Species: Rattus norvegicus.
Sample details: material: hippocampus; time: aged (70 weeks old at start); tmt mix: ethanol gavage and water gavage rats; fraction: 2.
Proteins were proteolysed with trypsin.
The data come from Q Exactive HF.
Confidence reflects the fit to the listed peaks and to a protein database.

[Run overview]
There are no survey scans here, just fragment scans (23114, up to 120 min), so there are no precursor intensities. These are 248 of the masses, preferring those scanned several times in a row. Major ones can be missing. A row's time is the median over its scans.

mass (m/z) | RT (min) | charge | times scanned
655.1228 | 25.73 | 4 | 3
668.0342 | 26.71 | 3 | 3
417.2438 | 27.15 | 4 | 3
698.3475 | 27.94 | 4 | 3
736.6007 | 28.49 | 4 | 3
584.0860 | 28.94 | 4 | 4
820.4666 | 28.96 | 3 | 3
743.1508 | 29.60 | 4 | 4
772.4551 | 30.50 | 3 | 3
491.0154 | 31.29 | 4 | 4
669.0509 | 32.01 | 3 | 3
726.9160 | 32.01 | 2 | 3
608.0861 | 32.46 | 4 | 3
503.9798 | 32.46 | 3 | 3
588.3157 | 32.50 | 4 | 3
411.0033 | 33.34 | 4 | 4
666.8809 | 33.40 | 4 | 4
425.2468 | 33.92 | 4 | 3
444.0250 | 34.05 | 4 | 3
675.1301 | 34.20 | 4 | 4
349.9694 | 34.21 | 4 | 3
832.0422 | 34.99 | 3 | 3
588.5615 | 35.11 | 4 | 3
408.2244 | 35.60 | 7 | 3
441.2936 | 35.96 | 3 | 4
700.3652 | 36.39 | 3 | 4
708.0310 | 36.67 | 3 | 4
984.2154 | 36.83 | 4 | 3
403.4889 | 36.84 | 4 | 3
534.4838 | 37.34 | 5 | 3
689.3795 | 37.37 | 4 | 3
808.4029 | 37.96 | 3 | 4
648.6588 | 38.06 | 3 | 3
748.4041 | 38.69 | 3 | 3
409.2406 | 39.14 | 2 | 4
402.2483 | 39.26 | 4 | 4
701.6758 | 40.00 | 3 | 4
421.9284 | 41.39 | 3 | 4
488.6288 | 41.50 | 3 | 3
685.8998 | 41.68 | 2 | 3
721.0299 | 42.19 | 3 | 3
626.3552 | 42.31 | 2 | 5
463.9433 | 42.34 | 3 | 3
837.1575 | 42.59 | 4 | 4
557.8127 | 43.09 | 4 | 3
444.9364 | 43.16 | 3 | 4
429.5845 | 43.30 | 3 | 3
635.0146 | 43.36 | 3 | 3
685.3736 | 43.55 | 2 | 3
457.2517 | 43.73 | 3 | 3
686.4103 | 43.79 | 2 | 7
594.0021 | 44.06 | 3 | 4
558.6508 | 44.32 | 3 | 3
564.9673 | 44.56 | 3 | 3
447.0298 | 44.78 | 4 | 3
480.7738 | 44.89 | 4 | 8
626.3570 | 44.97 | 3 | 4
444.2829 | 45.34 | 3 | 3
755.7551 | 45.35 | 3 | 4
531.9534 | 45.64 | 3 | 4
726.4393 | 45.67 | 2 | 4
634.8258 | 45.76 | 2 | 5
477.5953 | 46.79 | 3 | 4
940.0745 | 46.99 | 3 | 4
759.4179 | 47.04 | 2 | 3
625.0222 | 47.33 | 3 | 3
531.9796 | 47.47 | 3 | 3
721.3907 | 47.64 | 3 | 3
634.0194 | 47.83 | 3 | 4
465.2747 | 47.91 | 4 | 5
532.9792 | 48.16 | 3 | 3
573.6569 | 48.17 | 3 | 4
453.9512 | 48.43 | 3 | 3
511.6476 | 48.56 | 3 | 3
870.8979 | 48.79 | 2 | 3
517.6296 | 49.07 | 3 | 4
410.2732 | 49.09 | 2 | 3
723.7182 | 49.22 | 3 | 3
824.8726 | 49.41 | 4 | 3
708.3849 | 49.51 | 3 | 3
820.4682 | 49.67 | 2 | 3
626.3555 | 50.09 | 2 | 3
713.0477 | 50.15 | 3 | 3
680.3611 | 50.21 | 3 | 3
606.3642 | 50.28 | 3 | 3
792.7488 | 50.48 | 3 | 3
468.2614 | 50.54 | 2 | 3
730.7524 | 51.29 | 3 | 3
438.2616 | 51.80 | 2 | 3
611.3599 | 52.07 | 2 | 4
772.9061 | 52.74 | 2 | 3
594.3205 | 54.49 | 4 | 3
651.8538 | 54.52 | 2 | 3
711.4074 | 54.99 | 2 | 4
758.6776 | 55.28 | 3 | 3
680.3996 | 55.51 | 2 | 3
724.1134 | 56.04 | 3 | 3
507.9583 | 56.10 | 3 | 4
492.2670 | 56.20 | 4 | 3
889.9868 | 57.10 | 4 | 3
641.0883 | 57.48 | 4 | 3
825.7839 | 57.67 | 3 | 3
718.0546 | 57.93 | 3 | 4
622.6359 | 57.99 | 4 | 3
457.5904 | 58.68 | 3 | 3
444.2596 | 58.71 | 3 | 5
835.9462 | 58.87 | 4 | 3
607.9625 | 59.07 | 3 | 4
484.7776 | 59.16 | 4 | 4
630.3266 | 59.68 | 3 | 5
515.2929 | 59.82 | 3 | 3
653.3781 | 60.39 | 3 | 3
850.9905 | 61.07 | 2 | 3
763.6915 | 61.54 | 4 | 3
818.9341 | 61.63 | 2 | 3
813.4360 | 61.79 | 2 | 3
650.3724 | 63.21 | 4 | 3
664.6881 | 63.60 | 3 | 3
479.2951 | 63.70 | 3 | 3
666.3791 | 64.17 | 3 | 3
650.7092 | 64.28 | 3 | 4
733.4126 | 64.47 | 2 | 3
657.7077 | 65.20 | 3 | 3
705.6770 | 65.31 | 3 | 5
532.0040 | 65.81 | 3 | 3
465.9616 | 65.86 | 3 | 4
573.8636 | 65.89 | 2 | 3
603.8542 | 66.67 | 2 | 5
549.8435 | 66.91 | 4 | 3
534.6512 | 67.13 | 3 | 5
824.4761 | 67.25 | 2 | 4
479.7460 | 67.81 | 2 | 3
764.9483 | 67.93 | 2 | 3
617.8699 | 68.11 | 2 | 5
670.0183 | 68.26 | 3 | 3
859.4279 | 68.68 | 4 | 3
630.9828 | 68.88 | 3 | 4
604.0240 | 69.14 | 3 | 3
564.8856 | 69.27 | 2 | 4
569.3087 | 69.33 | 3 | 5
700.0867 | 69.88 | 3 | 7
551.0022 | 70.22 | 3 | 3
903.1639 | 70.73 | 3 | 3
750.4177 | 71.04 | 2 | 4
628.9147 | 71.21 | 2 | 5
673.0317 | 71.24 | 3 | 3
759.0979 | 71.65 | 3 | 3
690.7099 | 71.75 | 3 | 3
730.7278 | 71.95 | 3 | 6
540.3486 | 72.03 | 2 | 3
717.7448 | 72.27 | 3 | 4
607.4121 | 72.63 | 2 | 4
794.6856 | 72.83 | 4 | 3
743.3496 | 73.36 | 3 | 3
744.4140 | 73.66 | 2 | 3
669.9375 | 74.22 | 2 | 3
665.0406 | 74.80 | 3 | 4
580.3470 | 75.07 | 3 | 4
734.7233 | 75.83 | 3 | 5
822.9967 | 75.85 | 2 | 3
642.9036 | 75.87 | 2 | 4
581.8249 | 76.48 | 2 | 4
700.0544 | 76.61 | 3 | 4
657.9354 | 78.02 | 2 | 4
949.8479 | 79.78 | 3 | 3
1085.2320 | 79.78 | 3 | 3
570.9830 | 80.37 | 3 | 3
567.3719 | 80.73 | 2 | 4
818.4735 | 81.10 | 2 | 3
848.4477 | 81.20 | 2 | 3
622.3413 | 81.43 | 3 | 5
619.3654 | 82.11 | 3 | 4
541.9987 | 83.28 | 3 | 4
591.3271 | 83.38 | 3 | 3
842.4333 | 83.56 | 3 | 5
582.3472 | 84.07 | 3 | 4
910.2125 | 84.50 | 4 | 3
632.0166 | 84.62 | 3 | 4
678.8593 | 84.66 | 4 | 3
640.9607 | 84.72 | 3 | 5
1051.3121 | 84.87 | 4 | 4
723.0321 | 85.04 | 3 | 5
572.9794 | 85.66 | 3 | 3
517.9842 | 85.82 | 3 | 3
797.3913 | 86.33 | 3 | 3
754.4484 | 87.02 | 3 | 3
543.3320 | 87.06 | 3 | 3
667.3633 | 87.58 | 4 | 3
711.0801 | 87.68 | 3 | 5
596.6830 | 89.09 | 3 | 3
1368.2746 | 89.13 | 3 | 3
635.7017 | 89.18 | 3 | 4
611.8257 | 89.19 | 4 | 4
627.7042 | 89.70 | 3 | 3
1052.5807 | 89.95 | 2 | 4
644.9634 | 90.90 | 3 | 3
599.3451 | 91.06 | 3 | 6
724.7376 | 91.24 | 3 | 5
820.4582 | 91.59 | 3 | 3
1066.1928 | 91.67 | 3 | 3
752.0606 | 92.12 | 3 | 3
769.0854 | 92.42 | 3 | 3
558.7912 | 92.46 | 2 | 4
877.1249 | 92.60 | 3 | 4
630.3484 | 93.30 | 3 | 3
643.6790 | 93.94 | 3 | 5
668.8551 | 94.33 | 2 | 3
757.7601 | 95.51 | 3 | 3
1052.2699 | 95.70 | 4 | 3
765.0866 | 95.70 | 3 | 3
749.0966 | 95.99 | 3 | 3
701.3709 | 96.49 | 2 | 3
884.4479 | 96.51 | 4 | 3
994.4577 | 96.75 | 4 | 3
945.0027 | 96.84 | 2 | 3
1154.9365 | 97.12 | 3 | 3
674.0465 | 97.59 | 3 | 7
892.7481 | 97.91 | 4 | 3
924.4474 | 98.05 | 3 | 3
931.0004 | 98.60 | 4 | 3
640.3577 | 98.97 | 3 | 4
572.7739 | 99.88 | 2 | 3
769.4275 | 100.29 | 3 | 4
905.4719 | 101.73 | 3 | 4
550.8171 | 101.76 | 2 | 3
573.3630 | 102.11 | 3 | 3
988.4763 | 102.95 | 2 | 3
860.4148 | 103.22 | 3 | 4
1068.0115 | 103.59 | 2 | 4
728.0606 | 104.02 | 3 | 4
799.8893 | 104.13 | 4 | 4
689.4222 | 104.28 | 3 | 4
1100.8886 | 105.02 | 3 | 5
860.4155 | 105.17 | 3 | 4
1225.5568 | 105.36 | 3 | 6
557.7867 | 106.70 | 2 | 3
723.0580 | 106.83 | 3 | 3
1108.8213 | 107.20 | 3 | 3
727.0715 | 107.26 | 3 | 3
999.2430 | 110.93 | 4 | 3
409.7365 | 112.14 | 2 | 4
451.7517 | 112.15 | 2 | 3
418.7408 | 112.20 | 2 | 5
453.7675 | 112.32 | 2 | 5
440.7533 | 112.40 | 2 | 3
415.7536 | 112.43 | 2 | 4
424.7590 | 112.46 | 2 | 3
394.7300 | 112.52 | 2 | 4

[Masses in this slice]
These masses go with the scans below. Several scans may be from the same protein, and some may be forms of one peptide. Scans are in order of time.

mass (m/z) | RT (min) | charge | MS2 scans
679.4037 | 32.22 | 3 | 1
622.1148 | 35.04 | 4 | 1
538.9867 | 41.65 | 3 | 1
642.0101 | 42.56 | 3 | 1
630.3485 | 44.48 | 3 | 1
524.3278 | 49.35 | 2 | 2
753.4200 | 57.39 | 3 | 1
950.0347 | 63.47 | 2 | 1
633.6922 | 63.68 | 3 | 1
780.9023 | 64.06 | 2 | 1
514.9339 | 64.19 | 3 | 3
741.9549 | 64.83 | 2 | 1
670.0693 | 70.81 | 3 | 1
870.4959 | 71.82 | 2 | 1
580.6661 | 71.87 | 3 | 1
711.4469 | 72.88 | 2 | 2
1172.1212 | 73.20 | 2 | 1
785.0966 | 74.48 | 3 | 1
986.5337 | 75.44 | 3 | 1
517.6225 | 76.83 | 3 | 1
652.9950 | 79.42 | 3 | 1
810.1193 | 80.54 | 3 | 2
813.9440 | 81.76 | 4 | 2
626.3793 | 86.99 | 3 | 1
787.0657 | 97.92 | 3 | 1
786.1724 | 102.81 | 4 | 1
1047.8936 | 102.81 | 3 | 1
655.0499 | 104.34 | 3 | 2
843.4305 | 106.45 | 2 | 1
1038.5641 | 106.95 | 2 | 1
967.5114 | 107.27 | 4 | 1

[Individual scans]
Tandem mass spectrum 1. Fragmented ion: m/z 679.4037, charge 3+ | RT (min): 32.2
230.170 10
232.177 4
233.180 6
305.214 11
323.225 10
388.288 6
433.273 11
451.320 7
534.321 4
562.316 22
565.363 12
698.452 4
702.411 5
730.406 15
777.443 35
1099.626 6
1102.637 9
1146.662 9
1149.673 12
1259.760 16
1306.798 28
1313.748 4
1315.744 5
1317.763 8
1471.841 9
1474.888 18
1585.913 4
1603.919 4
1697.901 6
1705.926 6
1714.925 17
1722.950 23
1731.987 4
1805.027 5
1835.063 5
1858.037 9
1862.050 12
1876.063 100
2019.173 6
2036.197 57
Candidate: (+304.21)-QEPAPK(+304.21)PN(+0.98)NK(+304.21) (prob. 0.95)
Source protein: Cleavage and polyadenylation specificity factor subunit 7 (Cpsf7, Q5XI29)
Fragment matches: [(2036.197, "precursor"), (777.443, "y4"), (1306.798, "y6"), (562.316, "b2"), (1474.888, "y8"), (1259.760, "b6"), (730.406, "b4"), (565.363, "y2"), (305.214, "tag ion"), (433.273, "b1"), (1471.841, "b8"), (451.320, "y1"), (702.411, "a4"), (698.452, "internal PAPK(+304.21)"), (534.321, "a2"), (1603.919, "y9")]

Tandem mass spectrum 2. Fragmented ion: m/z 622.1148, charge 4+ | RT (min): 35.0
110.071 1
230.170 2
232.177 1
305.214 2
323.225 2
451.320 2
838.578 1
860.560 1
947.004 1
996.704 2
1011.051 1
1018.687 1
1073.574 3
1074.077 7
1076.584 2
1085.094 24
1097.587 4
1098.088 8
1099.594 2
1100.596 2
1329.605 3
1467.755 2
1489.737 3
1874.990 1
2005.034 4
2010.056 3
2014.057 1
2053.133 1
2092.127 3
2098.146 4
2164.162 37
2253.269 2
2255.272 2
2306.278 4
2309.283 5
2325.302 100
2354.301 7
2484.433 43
Candidate: (+304.21)-EENK(+304.21)GGEDK(+304.21)LK(+304.21), carrying a sodium ion in place of a proton (+21.982 Da) at an undetermined site (prob. 0.30)
Source protein: 14-3-3 protein epsilon (Ywhae, P62260), if the peptide is right
Fragment matches: [(1489.737, "b8"), (996.704, "y3"), (305.214, "tag ion"), (451.320, "y1")]

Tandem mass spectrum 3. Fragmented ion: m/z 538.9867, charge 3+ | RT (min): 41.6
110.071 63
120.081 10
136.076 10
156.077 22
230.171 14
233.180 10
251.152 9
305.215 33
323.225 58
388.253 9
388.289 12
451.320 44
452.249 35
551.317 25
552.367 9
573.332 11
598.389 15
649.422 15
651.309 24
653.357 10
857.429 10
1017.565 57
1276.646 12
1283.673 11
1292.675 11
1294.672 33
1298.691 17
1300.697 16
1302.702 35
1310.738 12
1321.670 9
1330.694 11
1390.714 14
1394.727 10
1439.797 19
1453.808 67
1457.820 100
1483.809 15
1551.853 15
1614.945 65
Candidate: (+304.21)-REIAQDFK(+304.21) (prob. 0.45)
Source protein: Histone H3.1 (Q6LED0) (or a close relative), if the peptide is right
Fragment matches: [(1614.945, "precursor"), (1017.565, "b6"), (451.320, "y1"), (305.215, "tag ion"), (598.389, "y2"), (573.332, "b2-NH3"), (120.081, "immonium F")]

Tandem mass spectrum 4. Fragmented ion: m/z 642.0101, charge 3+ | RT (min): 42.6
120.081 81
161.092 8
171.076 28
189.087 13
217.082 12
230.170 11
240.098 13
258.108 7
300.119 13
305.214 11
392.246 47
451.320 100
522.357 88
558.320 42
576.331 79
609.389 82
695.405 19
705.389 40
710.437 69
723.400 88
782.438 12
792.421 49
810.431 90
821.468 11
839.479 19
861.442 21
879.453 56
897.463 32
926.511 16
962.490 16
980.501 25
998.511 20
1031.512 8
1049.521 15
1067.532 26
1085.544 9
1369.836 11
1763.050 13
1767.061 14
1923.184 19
Candidate: (+304.21)-SPSFSSTSETSAK(+304.21) (prob. 0.99)
Source protein: Trafficking protein particle complex subunit 12 (Trappc12, D3ZE49)
Fragment matches: [(451.320, "y1"), (810.431, "b5"), (522.357, "y2"), (723.400, "b4"), (609.389, "y3"), (120.081, "immonium F"), (576.331, "b3"), (710.437, "y4"), (879.453, "b6-H2O"), (792.421, "b5-H2O"), (392.246, "b1"), (558.320, "b3-H2O"), (705.389, "b4-H2O"), (897.463, "b6"), (171.076, "internal ST-H2O"), (1067.532, "b8-H2O"), (980.501, "b7-H2O"), (998.511, "b7"), (695.405, "a4"), (839.479, "y5"), (926.511, "y6"), (189.087, "internal ST"), (217.082, "internal SE"), (782.438, "a5"), (305.214, "tag ion"), (821.468, "y5-H2O"), (1085.544, "b8"), (161.092, "internal ST-CO")]

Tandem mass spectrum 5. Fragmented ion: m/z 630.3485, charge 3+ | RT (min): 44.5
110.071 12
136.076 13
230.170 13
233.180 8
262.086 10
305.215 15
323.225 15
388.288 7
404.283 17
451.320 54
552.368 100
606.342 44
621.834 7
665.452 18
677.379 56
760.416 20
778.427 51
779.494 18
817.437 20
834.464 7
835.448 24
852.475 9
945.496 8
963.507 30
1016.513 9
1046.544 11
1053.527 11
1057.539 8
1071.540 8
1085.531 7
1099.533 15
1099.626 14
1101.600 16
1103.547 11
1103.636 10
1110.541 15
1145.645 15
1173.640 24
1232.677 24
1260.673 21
Candidate: (+304.21)-VSDATGQM(+15.99)NLTK(+304.21) (prob. 0.99)
Source protein: Macrophage-capping protein (Capg, Q6AYC4)
Fragment matches: [(552.368, "y2"), (677.379, "b4"), (451.320, "y1"), (778.427, "b5"), (606.342, "b3"), (963.507, "b7"), (835.448, "b6"), (760.416, "b5-H2O"), (817.437, "b6-H2O"), (665.452, "y3"), (779.494, "y4"), (404.283, "b1"), (305.215, "tag ion"), (1110.541, "b8"), (1046.544, "b8-CH4SO"), (262.086, "internal M(+15.99)N"), (945.496, "b7-H2O")]

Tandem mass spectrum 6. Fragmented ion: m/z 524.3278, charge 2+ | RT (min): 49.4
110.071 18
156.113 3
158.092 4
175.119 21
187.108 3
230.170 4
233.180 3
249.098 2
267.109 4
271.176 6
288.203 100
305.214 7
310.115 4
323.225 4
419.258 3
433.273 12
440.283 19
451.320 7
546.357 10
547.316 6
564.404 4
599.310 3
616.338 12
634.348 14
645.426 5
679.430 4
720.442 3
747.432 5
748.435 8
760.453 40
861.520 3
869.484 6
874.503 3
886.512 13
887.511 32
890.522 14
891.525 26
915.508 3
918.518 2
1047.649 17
Candidate: (+304.21)-GILGDLR (prob. 0.30)
Source protein: RCG47962 (Utf1, A6HXD1), if the peptide is right
Fragment matches: [(288.203, "y2"), (760.453, "b5"), (175.119, "y1"), (1047.649, "precursor"), (305.214, "tag ion"), (271.176, "y2-NH3"), (645.426, "b4"), (158.092, "y1-NH3")]

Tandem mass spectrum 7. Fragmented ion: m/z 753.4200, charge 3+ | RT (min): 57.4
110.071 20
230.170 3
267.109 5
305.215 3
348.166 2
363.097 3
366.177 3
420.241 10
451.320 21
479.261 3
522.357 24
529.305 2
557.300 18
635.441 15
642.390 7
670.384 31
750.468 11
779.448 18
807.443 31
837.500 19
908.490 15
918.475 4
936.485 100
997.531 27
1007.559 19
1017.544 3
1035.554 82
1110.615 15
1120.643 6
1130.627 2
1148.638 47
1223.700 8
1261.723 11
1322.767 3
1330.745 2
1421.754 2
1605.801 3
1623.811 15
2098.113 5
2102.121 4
Candidate: (+304.21)-DHLHEVLLC(+57.02)SDLAK(+304.21) (prob. 0.99)
Source protein: MICOS complex subunit Mic25 (Chchd6, D4A7N1)
Fragment matches: [(936.485, "b5"), (1035.554, "b6"), (1148.638, "b7"), (807.443, "b4"), (670.384, "b3"), (997.531, "y6"), (522.357, "y2"), (451.320, "y1"), (110.071, "immonium H"), (837.500, "y5"), (1007.559, "a6"), (779.448, "a4"), (557.300, "b2"), (1623.811, "b11"), (1110.615, "y7"), (635.441, "y3"), (908.490, "a5"), (1261.723, "b8"), (750.468, "y4"), (420.241, "b1"), (1223.700, "y8"), (642.390, "a3"), (1120.643, "a7"), (267.109, "internal HE"), (918.475, "b5-H2O"), (1322.767, "y9"), (1017.544, "b6-H2O"), (363.097, "internal C(+57.02)SD"), (366.177, "internal HEV"), (1605.801, "b11-H2O"), (305.215, "tag ion"), (479.261, "internal LHEV"), (529.305, "a2"), (1421.754, "b9"), (1130.627, "b7-H2O"), (348.166, "internal HEV-H2O")]

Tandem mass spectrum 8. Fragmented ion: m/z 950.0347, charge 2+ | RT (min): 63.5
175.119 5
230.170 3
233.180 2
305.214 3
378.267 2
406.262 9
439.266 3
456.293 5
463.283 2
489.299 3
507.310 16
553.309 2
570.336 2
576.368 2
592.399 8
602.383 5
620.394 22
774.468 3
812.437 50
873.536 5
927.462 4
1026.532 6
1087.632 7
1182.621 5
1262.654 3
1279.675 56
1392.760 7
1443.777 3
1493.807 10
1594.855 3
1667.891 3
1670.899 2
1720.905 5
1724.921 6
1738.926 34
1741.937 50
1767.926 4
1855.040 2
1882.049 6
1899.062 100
Candidate: (+304.21)-TTLPGVVDGANNPAIR (prob. 0.99)
Source protein: Acid sphingomyelinase-like phosphodiesterase (Smpdl3b, Q4V7D9)
Fragment matches: [(1899.062, "precursor"), (1279.675, "y13"), (812.437, "y8"), (620.394, "b3"), (507.310, "b2"), (1493.807, "y15"), (406.262, "b1"), (592.399, "a3"), (1087.632, "b8"), (1392.760, "y14"), (1026.532, "y10"), (175.119, "y1"), (873.536, "b6"), (602.383, "b3-H2O"), (456.293, "y4"), (1182.621, "y12"), (927.462, "y9"), (489.299, "b2-H2O"), (1443.777, "b12"), (439.266, "y4-NH3"), (1262.654, "y13-NH3"), (305.214, "tag ion"), (774.468, "b5"), (570.336, "y5"), (553.309, "y5-NH3"), (378.267, "a1")]

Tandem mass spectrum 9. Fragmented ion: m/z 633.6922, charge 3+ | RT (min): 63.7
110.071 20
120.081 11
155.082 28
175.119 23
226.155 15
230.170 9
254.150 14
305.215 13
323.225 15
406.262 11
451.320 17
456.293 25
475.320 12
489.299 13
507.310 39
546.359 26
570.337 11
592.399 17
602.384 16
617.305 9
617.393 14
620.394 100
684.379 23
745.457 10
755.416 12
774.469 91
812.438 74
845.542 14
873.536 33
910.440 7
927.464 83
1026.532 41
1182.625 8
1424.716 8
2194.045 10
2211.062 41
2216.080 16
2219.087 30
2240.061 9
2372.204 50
Same neutral mass as scan 8, at another charge and at about the same time. Shared peaks include scan 8's b6, y1, y4, y5, y8, y9, y10 and y12.
Candidate: (+304.21)-TTLPGVVDGANNPAIR (prob. 0.99)
Source protein: Acid sphingomyelinase-like phosphodiesterase (Smpdl3b, Q4V7D9)
Fragment matches: [(620.394, "b3"), (774.469, "b5"), (927.464, "y9"), (812.438, "y8"), (1026.532, "y10"), (507.310, "b2"), (873.536, "b6"), (155.082, "internal PG"), (456.293, "y4"), (684.379, "y6"), (175.119, "y1"), (592.399, "a3"), (602.384, "b3-H2O"), (254.150, "internal PGV"), (845.542, "a6"), (305.215, "tag ion"), (489.299, "b2-H2O"), (755.416, "y7"), (406.262, "b1"), (570.337, "y5"), (1182.625, "y12"), (910.440, "y9-NH3")]

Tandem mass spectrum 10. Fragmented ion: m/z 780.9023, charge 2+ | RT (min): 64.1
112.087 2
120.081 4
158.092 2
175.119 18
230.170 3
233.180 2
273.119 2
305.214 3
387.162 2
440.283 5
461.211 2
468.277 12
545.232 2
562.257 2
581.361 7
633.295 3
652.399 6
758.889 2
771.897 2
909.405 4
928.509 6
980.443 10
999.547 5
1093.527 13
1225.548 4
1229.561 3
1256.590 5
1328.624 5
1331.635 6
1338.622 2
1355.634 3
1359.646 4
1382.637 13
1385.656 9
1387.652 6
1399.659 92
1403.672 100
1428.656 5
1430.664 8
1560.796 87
Candidate: (+304.21)-YLAEFATGNDR (prob. 0.99)
Source protein: 14-3-3 protein epsilon (Ywhae, P62260)
Fragment matches: [(1560.796, "precursor"), (175.119, "y1"), (1093.527, "y10"), (468.277, "b1"), (980.443, "y9"), (581.361, "b2"), (928.509, "b5"), (652.399, "b3"), (999.547, "b6"), (440.283, "a1"), (909.405, "y8"), (120.081, "immonium F"), (305.214, "tag ion"), (633.295, "y6"), (562.257, "y5"), (273.119, "y2-NH3"), (387.162, "y3-NH3"), (771.897, "precursor-H2O 2+"), (545.232, "y5-NH3"), (461.211, "y4"), (158.092, "y1-NH3"), (112.087, "immonium R-NH3")]

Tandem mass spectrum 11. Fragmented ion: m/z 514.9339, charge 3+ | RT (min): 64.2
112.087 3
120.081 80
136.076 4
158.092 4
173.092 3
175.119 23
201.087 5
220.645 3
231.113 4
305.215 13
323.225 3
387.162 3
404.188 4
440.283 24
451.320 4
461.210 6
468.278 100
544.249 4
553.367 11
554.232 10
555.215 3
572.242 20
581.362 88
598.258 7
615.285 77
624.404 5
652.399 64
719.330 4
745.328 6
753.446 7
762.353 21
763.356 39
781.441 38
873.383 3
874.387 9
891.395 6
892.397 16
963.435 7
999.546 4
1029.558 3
Against scan 10, this peptide measures about 18.01 Da lighter. Recurring here: that scan's b1, b2, b3, b6, y1 and y4. Moved by the same mass: scan 10's y5 to 544.249, y6 to 615.285, y8 to 891.395.
Candidate: (+304.21)-YLAEFAT(-18.01)GNDR (prob. 0.90)
Source protein: 14-3-3 protein epsilon (Ywhae, P62260)
Fragment matches: [(468.278, "b1"), (581.362, "b2"), (120.081, "immonium F"), (615.285, "y6"), (652.399, "b3"), (781.441, "b4"), (440.283, "a1"), (175.119, "y1"), (762.353, "y7"), (305.215, "tag ion"), (553.367, "a2"), (753.446, "a4"), (598.258, "y6-NH3"), (891.395, "y8"), (461.210, "y4"), (745.328, "y7-NH3"), (624.404, "a3"), (201.087, "internal AE"), (158.092, "y1-NH3"), (404.188, "y3"), (999.546, "b6"), (136.076, "immonium Y"), (544.249, "y5"), (112.087, "immonium R-NH3"), (173.092, "internal AE-CO"), (387.162, "y3-NH3"), (873.383, "y8-H2O")]

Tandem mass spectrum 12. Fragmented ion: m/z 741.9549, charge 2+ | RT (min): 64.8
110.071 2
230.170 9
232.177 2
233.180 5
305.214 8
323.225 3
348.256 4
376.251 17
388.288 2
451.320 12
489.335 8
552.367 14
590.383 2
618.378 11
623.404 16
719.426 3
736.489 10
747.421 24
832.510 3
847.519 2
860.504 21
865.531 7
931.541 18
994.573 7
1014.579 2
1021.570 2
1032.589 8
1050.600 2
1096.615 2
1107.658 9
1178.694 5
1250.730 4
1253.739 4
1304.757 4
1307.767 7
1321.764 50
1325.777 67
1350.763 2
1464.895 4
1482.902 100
Candidate: (+304.21)-ALEELATK(+304.21) (prob. 0.99)
Source protein: Tubulin polymerization-promoting protein family member 3 (Tppp3, Q5PPN5)
Fragment matches: [(1482.902, "precursor"), (747.421, "b4"), (860.504, "b5"), (931.541, "b6"), (376.251, "b1"), (623.404, "y3"), (552.367, "y2"), (451.320, "y1"), (618.378, "b3"), (736.489, "y4"), (1107.658, "y7"), (489.335, "b2"), (1032.589, "b7"), (305.214, "tag ion"), (994.573, "y6"), (865.531, "y5"), (348.256, "a1"), (719.426, "a4"), (832.510, "a5"), (1014.579, "b7-H2O"), (590.383, "a3"), (847.519, "y5-H2O")]

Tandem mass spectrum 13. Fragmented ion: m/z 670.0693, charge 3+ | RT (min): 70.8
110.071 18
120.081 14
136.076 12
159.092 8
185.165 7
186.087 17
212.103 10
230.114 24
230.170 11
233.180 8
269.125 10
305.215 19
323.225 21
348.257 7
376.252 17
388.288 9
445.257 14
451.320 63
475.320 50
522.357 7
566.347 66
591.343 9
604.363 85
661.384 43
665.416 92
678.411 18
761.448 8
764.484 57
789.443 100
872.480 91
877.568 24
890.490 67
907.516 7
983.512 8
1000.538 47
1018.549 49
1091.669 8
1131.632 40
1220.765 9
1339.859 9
Candidate: (+304.21)-AVEGQTQLLVVDK(+304.21) (prob. 0.99)
Source protein: Na(+)/H(+) exchange regulatory cofactor NHE-RF (Nherf2, A0A8I5ZPM4)
Fragment matches: [(789.443, "b5"), (665.416, "y3"), (872.480, "b6-H2O"), (604.363, "b3"), (890.490, "b6"), (566.347, "y2"), (451.320, "y1"), (764.484, "y4"), (475.320, "b2"), (1018.549, "b7"), (1000.538, "b7-H2O"), (661.384, "b4"), (1131.632, "b8"), (877.568, "y5"), (230.114, "internal QT"), (305.215, "tag ion"), (186.087, "internal GQ"), (376.252, "b1"), (212.103, "internal QT-H2O"), (761.448, "a5"), (348.257, "a1")]

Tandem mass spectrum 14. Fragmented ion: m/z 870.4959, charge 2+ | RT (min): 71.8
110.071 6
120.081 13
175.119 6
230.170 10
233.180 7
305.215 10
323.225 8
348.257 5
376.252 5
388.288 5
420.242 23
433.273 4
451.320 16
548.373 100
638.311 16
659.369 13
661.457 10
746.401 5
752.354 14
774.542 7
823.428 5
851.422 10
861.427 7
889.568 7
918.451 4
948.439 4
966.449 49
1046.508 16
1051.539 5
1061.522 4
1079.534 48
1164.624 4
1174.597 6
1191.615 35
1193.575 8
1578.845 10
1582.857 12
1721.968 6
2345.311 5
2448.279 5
Candidate: (+304.21)-DW(+31.99)NVDLIPK(+304.21) (prob. 0.90)
Source protein: Rab GDP dissociation inhibitor alpha (Gdi1, P50398) (or a close relative)
Fragment matches: [(548.373, "y2"), (966.449, "b5"), (1079.534, "b6"), (420.242, "b1"), (638.311, "b2"), (451.320, "y1"), (752.354, "b3"), (851.422, "b4"), (305.215, "tag ion"), (661.457, "y3"), (889.568, "y5"), (774.542, "y4"), (1174.597, "b7-H2O"), (1051.539, "a6"), (823.428, "a4"), (948.439, "b5-H2O"), (1061.522, "b6-H2O")]

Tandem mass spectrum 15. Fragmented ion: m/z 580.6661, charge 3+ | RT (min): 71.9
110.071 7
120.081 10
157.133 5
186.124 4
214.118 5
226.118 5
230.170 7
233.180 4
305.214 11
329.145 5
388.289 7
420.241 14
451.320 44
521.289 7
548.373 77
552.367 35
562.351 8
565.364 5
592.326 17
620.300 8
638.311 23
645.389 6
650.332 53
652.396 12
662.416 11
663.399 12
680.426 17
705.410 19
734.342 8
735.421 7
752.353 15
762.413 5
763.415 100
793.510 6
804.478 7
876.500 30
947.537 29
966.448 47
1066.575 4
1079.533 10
Same neutral mass as scan 14, at another charge and at about the same time. Shared peaks include that scan's b1, b2, b3, b5, b6, y1 and y2.
Candidate: (+304.21)-DW(+31.99)NVDLIPK(+304.21) (prob. 0.90)
Source protein: Rab GDP dissociation inhibitor alpha (Gdi1, P50398) (or a close relative)
Fragment matches: [(548.373, "y2"), (966.448, "b5"), (451.320, "y1"), (638.311, "b2"), (752.353, "b3"), (420.241, "b1"), (305.214, "tag ion"), (1079.533, "b6"), (734.342, "b3-H2O"), (620.300, "b2-H2O"), (329.145, "internal NVD")]

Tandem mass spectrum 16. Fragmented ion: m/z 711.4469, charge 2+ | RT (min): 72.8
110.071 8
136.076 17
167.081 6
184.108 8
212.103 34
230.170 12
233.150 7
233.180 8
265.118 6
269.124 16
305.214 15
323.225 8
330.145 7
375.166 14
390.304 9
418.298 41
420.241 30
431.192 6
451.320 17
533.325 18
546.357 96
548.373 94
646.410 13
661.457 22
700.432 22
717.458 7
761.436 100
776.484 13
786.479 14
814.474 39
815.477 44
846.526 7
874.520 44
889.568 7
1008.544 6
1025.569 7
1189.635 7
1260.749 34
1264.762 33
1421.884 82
Candidate: (+304.21)-DIIDIPK(+304.21) (prob. 0.99)
Source protein: E3 ubiquitin-protein ligase RNF146 (Rnf146, Q5XIK5)
Fragment matches: [(761.436, "b4"), (548.373, "y2"), (1421.884, "precursor"), (874.520, "b5"), (420.241, "b1"), (661.457, "y3"), (533.325, "b2"), (451.320, "y1"), (305.214, "tag ion"), (646.410, "b3"), (776.484, "y4"), (889.568, "y5"), (846.526, "a5")]

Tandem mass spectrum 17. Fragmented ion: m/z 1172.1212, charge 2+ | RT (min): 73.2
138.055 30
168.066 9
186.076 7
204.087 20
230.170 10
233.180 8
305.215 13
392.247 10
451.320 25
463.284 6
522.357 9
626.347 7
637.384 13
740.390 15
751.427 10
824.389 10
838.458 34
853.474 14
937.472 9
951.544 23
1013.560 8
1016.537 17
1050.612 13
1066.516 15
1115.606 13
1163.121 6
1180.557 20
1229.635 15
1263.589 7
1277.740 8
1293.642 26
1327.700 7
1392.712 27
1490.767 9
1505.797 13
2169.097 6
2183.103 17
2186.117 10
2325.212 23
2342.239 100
Candidate: (+304.21)-SGTNC(+57.02)LENLVISNGEK(+304.21) (prob. 0.90)
Source protein: Brefeldin A-inhibited guanine nucleotide-exchange protein 2 (Arfgef2, Q7TSU1)
Fragment matches: [(838.458, "y5"), (1392.712, "b10"), (1293.642, "b9"), (451.320, "y1"), (951.544, "y6"), (1180.557, "b8"), (1066.516, "b7"), (1505.797, "b11"), (1050.612, "y7"), (637.384, "y3"), (305.215, "tag ion"), (392.247, "b1"), (751.427, "y4"), (824.389, "b5"), (937.472, "b6"), (1277.740, "y9"), (1163.121, "precursor-H2O 2+")]

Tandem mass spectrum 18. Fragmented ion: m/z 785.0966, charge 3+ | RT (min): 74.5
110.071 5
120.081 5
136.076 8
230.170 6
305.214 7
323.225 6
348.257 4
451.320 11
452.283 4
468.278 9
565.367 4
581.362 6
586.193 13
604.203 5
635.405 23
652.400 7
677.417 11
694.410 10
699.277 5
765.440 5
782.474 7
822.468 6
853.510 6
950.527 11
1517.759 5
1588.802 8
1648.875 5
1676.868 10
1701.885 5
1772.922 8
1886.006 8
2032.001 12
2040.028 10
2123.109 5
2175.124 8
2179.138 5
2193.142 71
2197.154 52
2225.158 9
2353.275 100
Candidate: (+304.21)-YIAIASTTVETAEPEK(+304.21) with a sodium ion in place of a proton (+21.982 Da); the site is not settled (prob. 0.40)
Source protein: Rab GDP dissociation inhibitor alpha (Gdi1, P50398), if the peptide is right
Fragment matches: [(2353.275, "precursor"), (451.320, "y1"), (677.417, "y3"), (1676.868, "b13"), (468.278, "b1"), (1886.006, "y15"), (136.076, "immonium Y"), (1772.922, "y14"), (1588.802, "y12"), (305.214, "tag ion"), (652.400, "b3"), (581.362, "b2"), (1517.759, "y11"), (1648.875, "a13"), (1701.885, "y13")]

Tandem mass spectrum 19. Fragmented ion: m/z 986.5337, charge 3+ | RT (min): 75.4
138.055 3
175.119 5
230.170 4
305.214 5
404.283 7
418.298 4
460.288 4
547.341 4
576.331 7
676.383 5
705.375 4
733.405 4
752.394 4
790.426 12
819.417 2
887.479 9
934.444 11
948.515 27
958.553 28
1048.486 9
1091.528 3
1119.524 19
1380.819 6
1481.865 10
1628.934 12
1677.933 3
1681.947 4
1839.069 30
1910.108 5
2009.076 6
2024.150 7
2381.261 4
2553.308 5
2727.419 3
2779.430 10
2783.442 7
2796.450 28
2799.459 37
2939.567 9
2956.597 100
Candidate: (+304.21)-VGDENDNAPLFTK(+304.21)PVYEVSVR (prob. 0.99)
Source protein: Protocadherin-8 (Pcdh8, D3ZE55)
Fragment matches: [(1839.069, "y13"), (948.515, "y8"), (1119.524, "b8"), (1628.934, "y11"), (934.444, "b6"), (1481.865, "y10"), (1048.486, "b7"), (2024.150, "y15"), (404.283, "b1"), (576.331, "b3"), (1380.819, "y9"), (175.119, "y1"), (305.214, "tag ion"), (1910.108, "y14"), (705.375, "b4"), (752.394, "y6"), (460.288, "y4"), (1091.528, "a8"), (819.417, "b5")]

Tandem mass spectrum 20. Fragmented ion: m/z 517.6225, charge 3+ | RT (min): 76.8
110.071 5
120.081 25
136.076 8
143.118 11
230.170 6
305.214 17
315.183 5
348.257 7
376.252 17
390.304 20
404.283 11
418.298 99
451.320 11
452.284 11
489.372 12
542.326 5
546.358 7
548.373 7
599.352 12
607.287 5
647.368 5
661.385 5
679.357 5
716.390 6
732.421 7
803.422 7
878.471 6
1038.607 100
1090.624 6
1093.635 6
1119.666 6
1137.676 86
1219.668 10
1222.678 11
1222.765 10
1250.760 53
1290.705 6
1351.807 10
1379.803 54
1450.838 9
Candidate: (+304.21)-LGEGAVLSMVDR (prob. 0.90)
Source protein: Acid sphingomyelinase-like phosphodiesterase (Smpdl3b, Q4V7D9)
Fragment matches: [(418.298, "b1"), (390.304, "a1"), (305.214, "tag ion"), (732.421, "b5"), (607.287, "y5"), (661.385, "b4")]

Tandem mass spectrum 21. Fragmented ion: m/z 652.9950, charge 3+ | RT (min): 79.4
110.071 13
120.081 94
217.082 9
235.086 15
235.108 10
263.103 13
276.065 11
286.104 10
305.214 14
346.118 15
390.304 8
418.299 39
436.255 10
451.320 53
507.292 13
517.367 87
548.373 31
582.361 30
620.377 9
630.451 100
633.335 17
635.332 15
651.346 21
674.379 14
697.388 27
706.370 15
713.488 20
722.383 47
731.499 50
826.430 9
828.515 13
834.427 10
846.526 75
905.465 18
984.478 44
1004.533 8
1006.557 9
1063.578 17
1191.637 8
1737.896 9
Candidate: (+304.21)-MAGSAFDFEN(+0.98)MK(+304.21) (prob. 0.99)
Source protein: Rab GDP dissociation inhibitor alpha (Gdi1, P50398)
Fragment matches: [(120.081, "immonium F"), (451.320, "y1"), (722.383, "b5"), (984.478, "b7"), (582.361, "y2"), (697.388, "y3"), (651.346, "b4"), (633.335, "b4-H2O"), (305.214, "tag ion"), (507.292, "b2"), (436.255, "b1"), (826.430, "y4")]

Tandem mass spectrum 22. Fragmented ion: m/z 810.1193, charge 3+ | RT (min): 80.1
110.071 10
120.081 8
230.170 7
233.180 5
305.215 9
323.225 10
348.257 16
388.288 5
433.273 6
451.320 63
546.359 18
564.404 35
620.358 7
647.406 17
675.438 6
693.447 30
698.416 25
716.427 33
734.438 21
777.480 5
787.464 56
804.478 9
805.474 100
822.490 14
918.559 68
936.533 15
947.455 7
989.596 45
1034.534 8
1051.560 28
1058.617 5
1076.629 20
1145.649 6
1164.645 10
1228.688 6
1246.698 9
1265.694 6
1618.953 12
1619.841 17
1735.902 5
Candidate: (+304.21)-AGITSALASSTLN(+0.98)NEELK(+304.21) (prob. 0.90) or (+304.21)-AGITSALASSTLNN(+0.98)EELK(+304.21) (prob. 0.05)
Source protein: Protein unc-13 homolog A (Unc13a, Q62768)
Fragment matches, assuming the first: [(805.474, "b6"), (918.559, "b7"), (451.320, "y1"), (787.464, "b6-H2O"), (989.596, "b8"), (564.404, "y2"), (716.427, "b5-H2O"), (693.447, "y3"), (1051.560, "y6"), (734.438, "b5"), (1076.629, "b9"), (546.359, "b3"), (647.406, "b4"), (348.257, "a1"), (936.533, "y5"), (822.490, "y4"), (1164.645, "y7"), (305.215, "tag ion"), (804.478, "y4-H2O"), (1246.698, "b11-H2O"), (1034.534, "y6-NH3"), (1265.694, "y8"), (675.438, "y3-H2O"), (1145.649, "b10-H2O"), (433.273, "b2"), (1735.902, "b15"), (1058.617, "b9-H2O"), (777.480, "a6")]

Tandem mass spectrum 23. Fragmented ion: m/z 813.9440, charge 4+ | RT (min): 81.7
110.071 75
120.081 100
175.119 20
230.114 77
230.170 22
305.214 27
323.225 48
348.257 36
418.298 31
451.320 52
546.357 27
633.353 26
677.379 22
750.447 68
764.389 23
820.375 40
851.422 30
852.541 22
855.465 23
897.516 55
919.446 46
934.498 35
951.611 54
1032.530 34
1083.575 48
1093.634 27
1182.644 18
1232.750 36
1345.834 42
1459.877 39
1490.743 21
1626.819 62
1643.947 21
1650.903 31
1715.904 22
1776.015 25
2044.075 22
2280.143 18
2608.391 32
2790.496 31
Candidate: (+304.21)-K(+304.21)DVPPSINTTN(+0.98)IDTLLVATDQTER isolated at M+2 (prob. 0.55) or (+304.21)-K(+304.21)DVPPSINTTNIDTLLVATDQTER isolated at M+3 (prob. 0.35)
Source protein: CCR4-NOT transcription complex, subunit 1 (Cnot1, G3V7M0)
Fragment matches, assuming the first: [(951.611, "b3"), (919.446, "y8"), (1345.834, "b7"), (820.375, "y7"), (1459.877, "b8"), (1232.750, "b6"), (1032.530, "y9"), (305.214, "tag ion"), (852.541, "b2"), (1643.947, "b10-H2O"), (175.119, "y1")]

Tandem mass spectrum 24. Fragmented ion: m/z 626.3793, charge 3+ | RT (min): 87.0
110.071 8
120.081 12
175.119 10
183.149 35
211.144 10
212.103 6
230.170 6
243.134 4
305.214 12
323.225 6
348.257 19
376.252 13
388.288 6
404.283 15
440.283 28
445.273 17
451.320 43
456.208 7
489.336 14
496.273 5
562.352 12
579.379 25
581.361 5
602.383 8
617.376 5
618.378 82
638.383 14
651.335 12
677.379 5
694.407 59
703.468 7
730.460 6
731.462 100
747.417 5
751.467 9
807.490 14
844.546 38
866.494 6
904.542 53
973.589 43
Candidate: (+304.21)-ALELLEPIDQK(+304.21) (prob. 0.99)
Source protein: Rab GDP dissociation inhibitor alpha (Gdi1, P50398)
Fragment matches: [(731.462, "b4"), (618.378, "b3"), (694.407, "y3"), (904.542, "y5"), (451.320, "y1"), (973.589, "b6"), (844.546, "b5"), (183.149, "internal PI-CO"), (579.379, "y2"), (348.257, "a1"), (807.490, "y4"), (489.336, "b2"), (376.252, "b1"), (305.214, "tag ion"), (562.352, "y2-NH3"), (211.144, "internal PI"), (703.468, "a4"), (677.379, "y3-NH3"), (243.134, "internal LE")]

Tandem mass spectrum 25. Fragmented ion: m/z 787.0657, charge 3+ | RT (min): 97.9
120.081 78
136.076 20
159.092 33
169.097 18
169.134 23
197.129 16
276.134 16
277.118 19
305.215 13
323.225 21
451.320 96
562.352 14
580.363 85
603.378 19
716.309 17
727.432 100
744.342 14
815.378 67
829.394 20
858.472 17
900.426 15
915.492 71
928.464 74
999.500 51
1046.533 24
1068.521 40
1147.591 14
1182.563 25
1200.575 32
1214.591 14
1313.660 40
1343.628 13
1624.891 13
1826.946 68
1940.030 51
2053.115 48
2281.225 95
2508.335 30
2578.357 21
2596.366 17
Candidate: VPSTETEALASNLMGMFEK(+304.21) (prob. 0.98)
Source protein: Rab GDP dissociation inhibitor alpha (Gdi1, P50398)
Fragment matches: [(727.432, "y3"), (451.320, "y1"), (580.363, "y2"), (120.081, "immonium F"), (928.464, "b9"), (915.492, "y5"), (815.378, "b8"), (999.500, "b10"), (1068.521, "b11-H2O"), (1313.660, "b13"), (1200.575, "b12"), (1182.563, "b12-H2O"), (1046.533, "y6"), (169.134, "a2"), (277.118, "internal FE"), (858.472, "y4"), (197.129, "b2"), (562.352, "y2-H2O"), (744.342, "b7"), (305.215, "tag ion")]

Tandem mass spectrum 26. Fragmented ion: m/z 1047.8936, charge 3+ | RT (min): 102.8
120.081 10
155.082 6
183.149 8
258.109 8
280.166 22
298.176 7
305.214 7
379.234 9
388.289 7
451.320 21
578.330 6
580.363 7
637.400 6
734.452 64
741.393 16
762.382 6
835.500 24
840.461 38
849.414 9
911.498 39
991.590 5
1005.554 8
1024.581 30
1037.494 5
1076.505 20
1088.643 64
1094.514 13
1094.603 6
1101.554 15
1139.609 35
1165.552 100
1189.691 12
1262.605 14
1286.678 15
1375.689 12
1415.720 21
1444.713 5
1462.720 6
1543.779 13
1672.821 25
Candidate: (+304.21)-M(+15.99)FYSSTGAPISVMFLTPGVTPWK(+304.21) (prob. 0.99)
Source protein: Acid sphingomyelinase-like phosphodiesterase (Smpdl3b, Q4V7D9)
Fragment matches: [(1165.552, "b8"), (1088.643, "y7"), (734.452, "y3"), (1024.581, "y16 2+"), (835.500, "y4"), (280.166, "internal PIS-H2O"), (451.320, "y1"), (1076.505, "b7-H2O"), (1101.554, "b8-CH4SO"), (1262.605, "b9"), (1094.514, "b7"), (1543.779, "b12-H2O"), (1375.689, "b10"), (1189.691, "y8"), (120.081, "immonium F"), (849.414, "b4"), (305.214, "tag ion"), (298.176, "internal PIS"), (762.382, "b3"), (1462.720, "b11"), (1094.603, "y18-H2O 2+"), (637.400, "y2"), (155.082, "internal PG"), (1037.494, "b6"), (1444.713, "b11-H2O"), (991.590, "y6")]

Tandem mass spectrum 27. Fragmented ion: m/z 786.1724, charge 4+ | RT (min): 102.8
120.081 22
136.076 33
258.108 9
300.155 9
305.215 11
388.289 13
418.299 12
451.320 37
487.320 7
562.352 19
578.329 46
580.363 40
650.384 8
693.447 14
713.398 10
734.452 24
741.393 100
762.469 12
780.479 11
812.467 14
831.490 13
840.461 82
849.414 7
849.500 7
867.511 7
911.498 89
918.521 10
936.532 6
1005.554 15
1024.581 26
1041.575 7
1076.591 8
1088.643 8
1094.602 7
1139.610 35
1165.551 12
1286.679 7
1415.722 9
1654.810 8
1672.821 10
Same neutral mass as scan 26, at another charge and at about the same time. Shared peaks include that scan's b4, b8, y1, y3, y7 and y16 2+.
Candidate: (+304.21)-M(+15.99)FYSSTGAPISVMFLTPGVTPWK(+304.21) (prob. 0.90)
Source protein: Acid sphingomyelinase-like phosphodiesterase (Smpdl3b, Q4V7D9)
Fragment matches: [(451.320, "y1"), (136.076, "immonium Y"), (1024.581, "y16 2+"), (734.452, "y3"), (120.081, "immonium F"), (1165.551, "b8"), (305.215, "tag ion"), (1088.643, "y7"), (1094.602, "y18-H2O 2+"), (849.414, "b4")]

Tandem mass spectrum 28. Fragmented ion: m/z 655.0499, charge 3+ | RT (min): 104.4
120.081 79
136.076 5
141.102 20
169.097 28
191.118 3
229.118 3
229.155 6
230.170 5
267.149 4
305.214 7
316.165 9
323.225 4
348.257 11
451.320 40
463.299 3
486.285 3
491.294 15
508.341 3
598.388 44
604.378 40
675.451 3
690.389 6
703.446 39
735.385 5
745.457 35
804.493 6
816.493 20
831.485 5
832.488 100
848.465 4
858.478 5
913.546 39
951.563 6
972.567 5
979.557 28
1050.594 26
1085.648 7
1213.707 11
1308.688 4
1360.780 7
Candidate: (+304.21)-WLVEFAPAFFK(+304.21) (prob. 0.99)
Source protein: ATP-dependent RNA helicase DHX8 (Dhx8, A0A0G2K283)
Fragment matches: [(832.488, "b4"), (120.081, "immonium F"), (598.388, "y2"), (451.320, "y1"), (604.378, "b2"), (913.546, "y5"), (703.446, "b3"), (745.457, "y3"), (169.097, "internal AP"), (979.557, "b5"), (1050.594, "b6"), (141.102, "internal AP-CO"), (816.493, "y4"), (491.294, "b1"), (316.165, "internal FAP"), (305.214, "tag ion"), (804.493, "a4"), (951.563, "a5"), (229.118, "internal VE"), (463.299, "a1"), (675.451, "a3")]

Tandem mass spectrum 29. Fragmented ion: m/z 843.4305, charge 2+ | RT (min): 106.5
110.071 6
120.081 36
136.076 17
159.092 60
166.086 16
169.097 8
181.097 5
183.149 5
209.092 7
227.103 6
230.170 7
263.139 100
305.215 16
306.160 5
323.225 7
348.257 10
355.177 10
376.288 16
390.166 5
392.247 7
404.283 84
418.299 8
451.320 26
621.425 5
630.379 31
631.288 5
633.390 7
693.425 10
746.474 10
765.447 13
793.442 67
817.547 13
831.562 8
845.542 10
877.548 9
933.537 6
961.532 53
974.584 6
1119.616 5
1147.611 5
Candidate: (+304.21)-VPEYPAWFEPF (prob. 0.99)
Source protein: Protein unc-13 homolog A (Unc13a, Q62768)
Fragment matches: [(263.139, "y2"), (404.283, "b1"), (793.442, "b4"), (159.092, "immonium W"), (961.532, "b6"), (120.081, "immonium F"), (630.379, "b3"), (136.076, "immonium Y"), (376.288, "a1"), (166.086, "y1"), (305.215, "tag ion"), (765.447, "a4"), (355.177, "internal PAW"), (169.097, "internal PA"), (209.092, "internal PE-H2O"), (227.103, "internal PE"), (933.537, "a6"), (631.288, "internal PAWFE"), (1147.611, "b7"), (1119.616, "a7"), (390.166, "internal PEY")]

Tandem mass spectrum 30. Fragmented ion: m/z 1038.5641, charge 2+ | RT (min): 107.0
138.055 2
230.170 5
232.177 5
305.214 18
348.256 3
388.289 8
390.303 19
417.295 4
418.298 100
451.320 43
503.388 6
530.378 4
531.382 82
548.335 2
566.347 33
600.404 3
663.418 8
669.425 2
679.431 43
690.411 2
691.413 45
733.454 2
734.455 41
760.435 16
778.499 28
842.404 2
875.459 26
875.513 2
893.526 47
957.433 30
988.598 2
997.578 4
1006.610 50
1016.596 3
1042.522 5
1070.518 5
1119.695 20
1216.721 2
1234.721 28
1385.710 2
Candidate: (+304.21)-LIC(+57.02)C(+47.98)DILDVLDK(+304.21) (prob. 0.90)
Source protein: 14-3-3 protein epsilon (Ywhae, P62260)
Fragment matches: [(418.298, "b1"), (531.382, "b2"), (1006.610, "y6"), (893.526, "y5"), (691.413, "b3"), (451.320, "y1"), (679.431, "y3"), (566.347, "y2"), (957.433, "b5"), (1234.721, "y8"), (778.499, "y4"), (1119.695, "y7"), (390.303, "a1"), (305.214, "tag ion"), (663.418, "a3"), (503.388, "a2"), (1070.518, "b6"), (1042.522, "a6"), (1216.721, "y8-H2O"), (842.404, "b4"), (875.513, "y5-H2O"), (1385.710, "y9"), (548.335, "y2-H2O"), (988.598, "y6-H2O")]

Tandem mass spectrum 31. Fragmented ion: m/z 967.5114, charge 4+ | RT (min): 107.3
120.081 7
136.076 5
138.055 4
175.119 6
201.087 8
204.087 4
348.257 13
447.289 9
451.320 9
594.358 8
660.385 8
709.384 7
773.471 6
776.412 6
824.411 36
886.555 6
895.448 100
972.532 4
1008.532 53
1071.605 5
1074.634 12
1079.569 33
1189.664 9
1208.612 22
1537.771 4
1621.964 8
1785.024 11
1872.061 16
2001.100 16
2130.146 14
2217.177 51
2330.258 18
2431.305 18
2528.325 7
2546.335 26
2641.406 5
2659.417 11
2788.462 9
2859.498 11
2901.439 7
Candidate: (+304.21)-AAFDDAIAELDTLSEESYK(+304.21)DSTLIMQLLR (prob. 0.99)
Source protein: 14-3-3 protein epsilon (Ywhae, P62260)
Fragment matches: [(895.448, "b6"), (1008.532, "b7"), (2217.177, "y16"), (824.411, "b5"), (1079.569, "b8"), (2546.335, "y19"), (1208.612, "b9"), (2330.258, "y17"), (2431.305, "y18"), (1872.061, "y13"), (2001.100, "y14"), (2130.146, "y15"), (348.257, "a1"), (1074.634, "y9"), (2659.417, "y20"), (2859.498, "y22"), (1785.024, "y12"), (2788.462, "y21"), (447.289, "b2"), (1189.664, "y10"), (201.087, "internal AE"), (594.358, "b3"), (1621.964, "y11"), (660.385, "y5"), (2528.325, "y19-H2O"), (709.384, "b4"), (120.081, "immonium F"), (175.119, "y1"), (886.555, "y7"), (773.471, "y6"), (136.076, "immonium Y"), (2641.406, "y20-H2O"), (1537.771, "b12")]

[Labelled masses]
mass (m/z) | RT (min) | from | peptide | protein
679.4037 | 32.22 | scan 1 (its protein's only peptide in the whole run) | (+304.21)-QEPAPK(+304.21)PN(+0.98)NK(+304.21) | Cpsf7 (rests on one peptide)
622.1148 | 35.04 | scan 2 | (+304.21)-EENK(+304.21)GGEDK(+304.21)LK(+304.21) with a sodium ion in place of a proton (+21.982 Da) (unlocalised) (only a guess) | Ywhae, if the peptide is right
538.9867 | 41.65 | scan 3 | (+304.21)-REIAQDFK(+304.21) (only a guess) | Histone H3.1 (Q6LED0) (or a close relative), if the peptide is right
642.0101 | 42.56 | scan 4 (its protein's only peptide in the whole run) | (+304.21)-SPSFSSTSETSAK(+304.21) | Trappc12 (rests on one peptide)
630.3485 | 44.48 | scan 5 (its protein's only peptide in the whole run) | (+304.21)-VSDATGQM(+15.99)NLTK(+304.21) | Capg (rests on one peptide)
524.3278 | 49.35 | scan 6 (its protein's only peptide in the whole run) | (+304.21)-GILGDLR (only a guess) | Utf1, if the peptide is right (rests on one peptide)
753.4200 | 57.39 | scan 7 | (+304.21)-DHLHEVLLC(+57.02)SDLAK(+304.21) | Chchd6
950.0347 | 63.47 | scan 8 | (+304.21)-TTLPGVVDGANNPAIR | Smpdl3b
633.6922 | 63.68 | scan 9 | (+304.21)-TTLPGVVDGANNPAIR | Smpdl3b
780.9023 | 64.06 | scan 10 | (+304.21)-YLAEFATGNDR | Ywhae
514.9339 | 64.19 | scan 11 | (+304.21)-YLAEFAT(-18.01)GNDR | Ywhae
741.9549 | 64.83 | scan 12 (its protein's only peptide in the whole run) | (+304.21)-ALEELATK(+304.21) | Tppp3 (rests on one peptide)
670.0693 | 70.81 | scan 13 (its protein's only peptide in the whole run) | (+304.21)-AVEGQTQLLVVDK(+304.21) | Nherf2 (rests on one peptide)
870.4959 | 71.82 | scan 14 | (+304.21)-DW(+31.99)NVDLIPK(+304.21) | Gdi1 (or a close relative)
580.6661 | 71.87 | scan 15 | (+304.21)-DW(+31.99)NVDLIPK(+304.21) | Gdi1 (or a close relative)
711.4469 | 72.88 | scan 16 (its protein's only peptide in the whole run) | (+304.21)-DIIDIPK(+304.21) | Rnf146 (rests on one peptide)
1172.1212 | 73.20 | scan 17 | (+304.21)-SGTNC(+57.02)LENLVISNGEK(+304.21) | Arfgef2
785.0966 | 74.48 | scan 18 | (+304.21)-YIAIASTTVETAEPEK(+304.21) plus a sodium ion in place of a proton (+21.982 Da), site not determined (only a guess) | Gdi1, if the peptide is right
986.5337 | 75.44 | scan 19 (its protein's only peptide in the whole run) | (+304.21)-VGDENDNAPLFTK(+304.21)PVYEVSVR | Pcdh8 (rests on one peptide)
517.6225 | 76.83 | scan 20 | (+304.21)-LGEGAVLSMVDR | Smpdl3b
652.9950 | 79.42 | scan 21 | (+304.21)-MAGSAFDFEN(+0.98)MK(+304.21) | Gdi1
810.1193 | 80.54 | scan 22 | (+304.21)-AGITSALASSTLN(+0.98)NEELK(+304.21) (site uncertain) | Unc13a
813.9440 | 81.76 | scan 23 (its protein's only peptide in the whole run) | (+304.21)-K(+304.21)DVPPSINTTN(+0.98)IDTLLVATDQTER isolated at M+2 (uncertain) | Cnot1 (rests on one peptide)
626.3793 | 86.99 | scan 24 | (+304.21)-ALELLEPIDQK(+304.21) | Gdi1
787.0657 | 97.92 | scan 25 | VPSTETEALASNLMGMFEK(+304.21) | Gdi1
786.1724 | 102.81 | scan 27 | (+304.21)-M(+15.99)FYSSTGAPISVMFLTPGVTPWK(+304.21) | Smpdl3b
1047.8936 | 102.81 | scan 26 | (+304.21)-M(+15.99)FYSSTGAPISVMFLTPGVTPWK(+304.21) | Smpdl3b
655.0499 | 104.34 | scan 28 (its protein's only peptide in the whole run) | (+304.21)-WLVEFAPAFFK(+304.21) | Dhx8 (rests on one peptide)
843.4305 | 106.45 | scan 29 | (+304.21)-VPEYPAWFEPF | Unc13a
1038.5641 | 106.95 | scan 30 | (+304.21)-LIC(+57.02)C(+47.98)DILDVLDK(+304.21) | Ywhae
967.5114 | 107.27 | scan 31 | (+304.21)-AAFDDAIAELDTLSEESYK(+304.21)DSTLIMQLLR | Ywhae

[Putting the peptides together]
- Scans 8, 9, 20, 26 and 27: 3 peptides of Acid sphingomyelinase-like phosphodiesterase (Smpdl3b, Q4V7D9). These scans cover residues 103-114 and 285-323 of its 456 residues.
- Scans 10, 11, 30 and 31: 3 peptides of 14-3-3 protein epsilon (Ywhae, P62260). These scans cover residues 95-106, 131-141 and 197-225 of its 255 residues. Scan 2 may belong here too.
- Scans 14, 15, 21, 24 and 25: 4 peptides of Rab GDP dissociation inhibitor alpha (Gdi1, P50398). These scans cover residues 71-79, 119-137, 369-379 and 424-435 of its 447 residues. 1 of the peptides could also come from a close relative. Scan 18 may belong here too.
- Scans 22 and 29: 2 peptides of Protein unc-13 homolog A (Unc13a, Q62768). These scans cover residues 529-546 and 1151-1161 of its 1735 residues.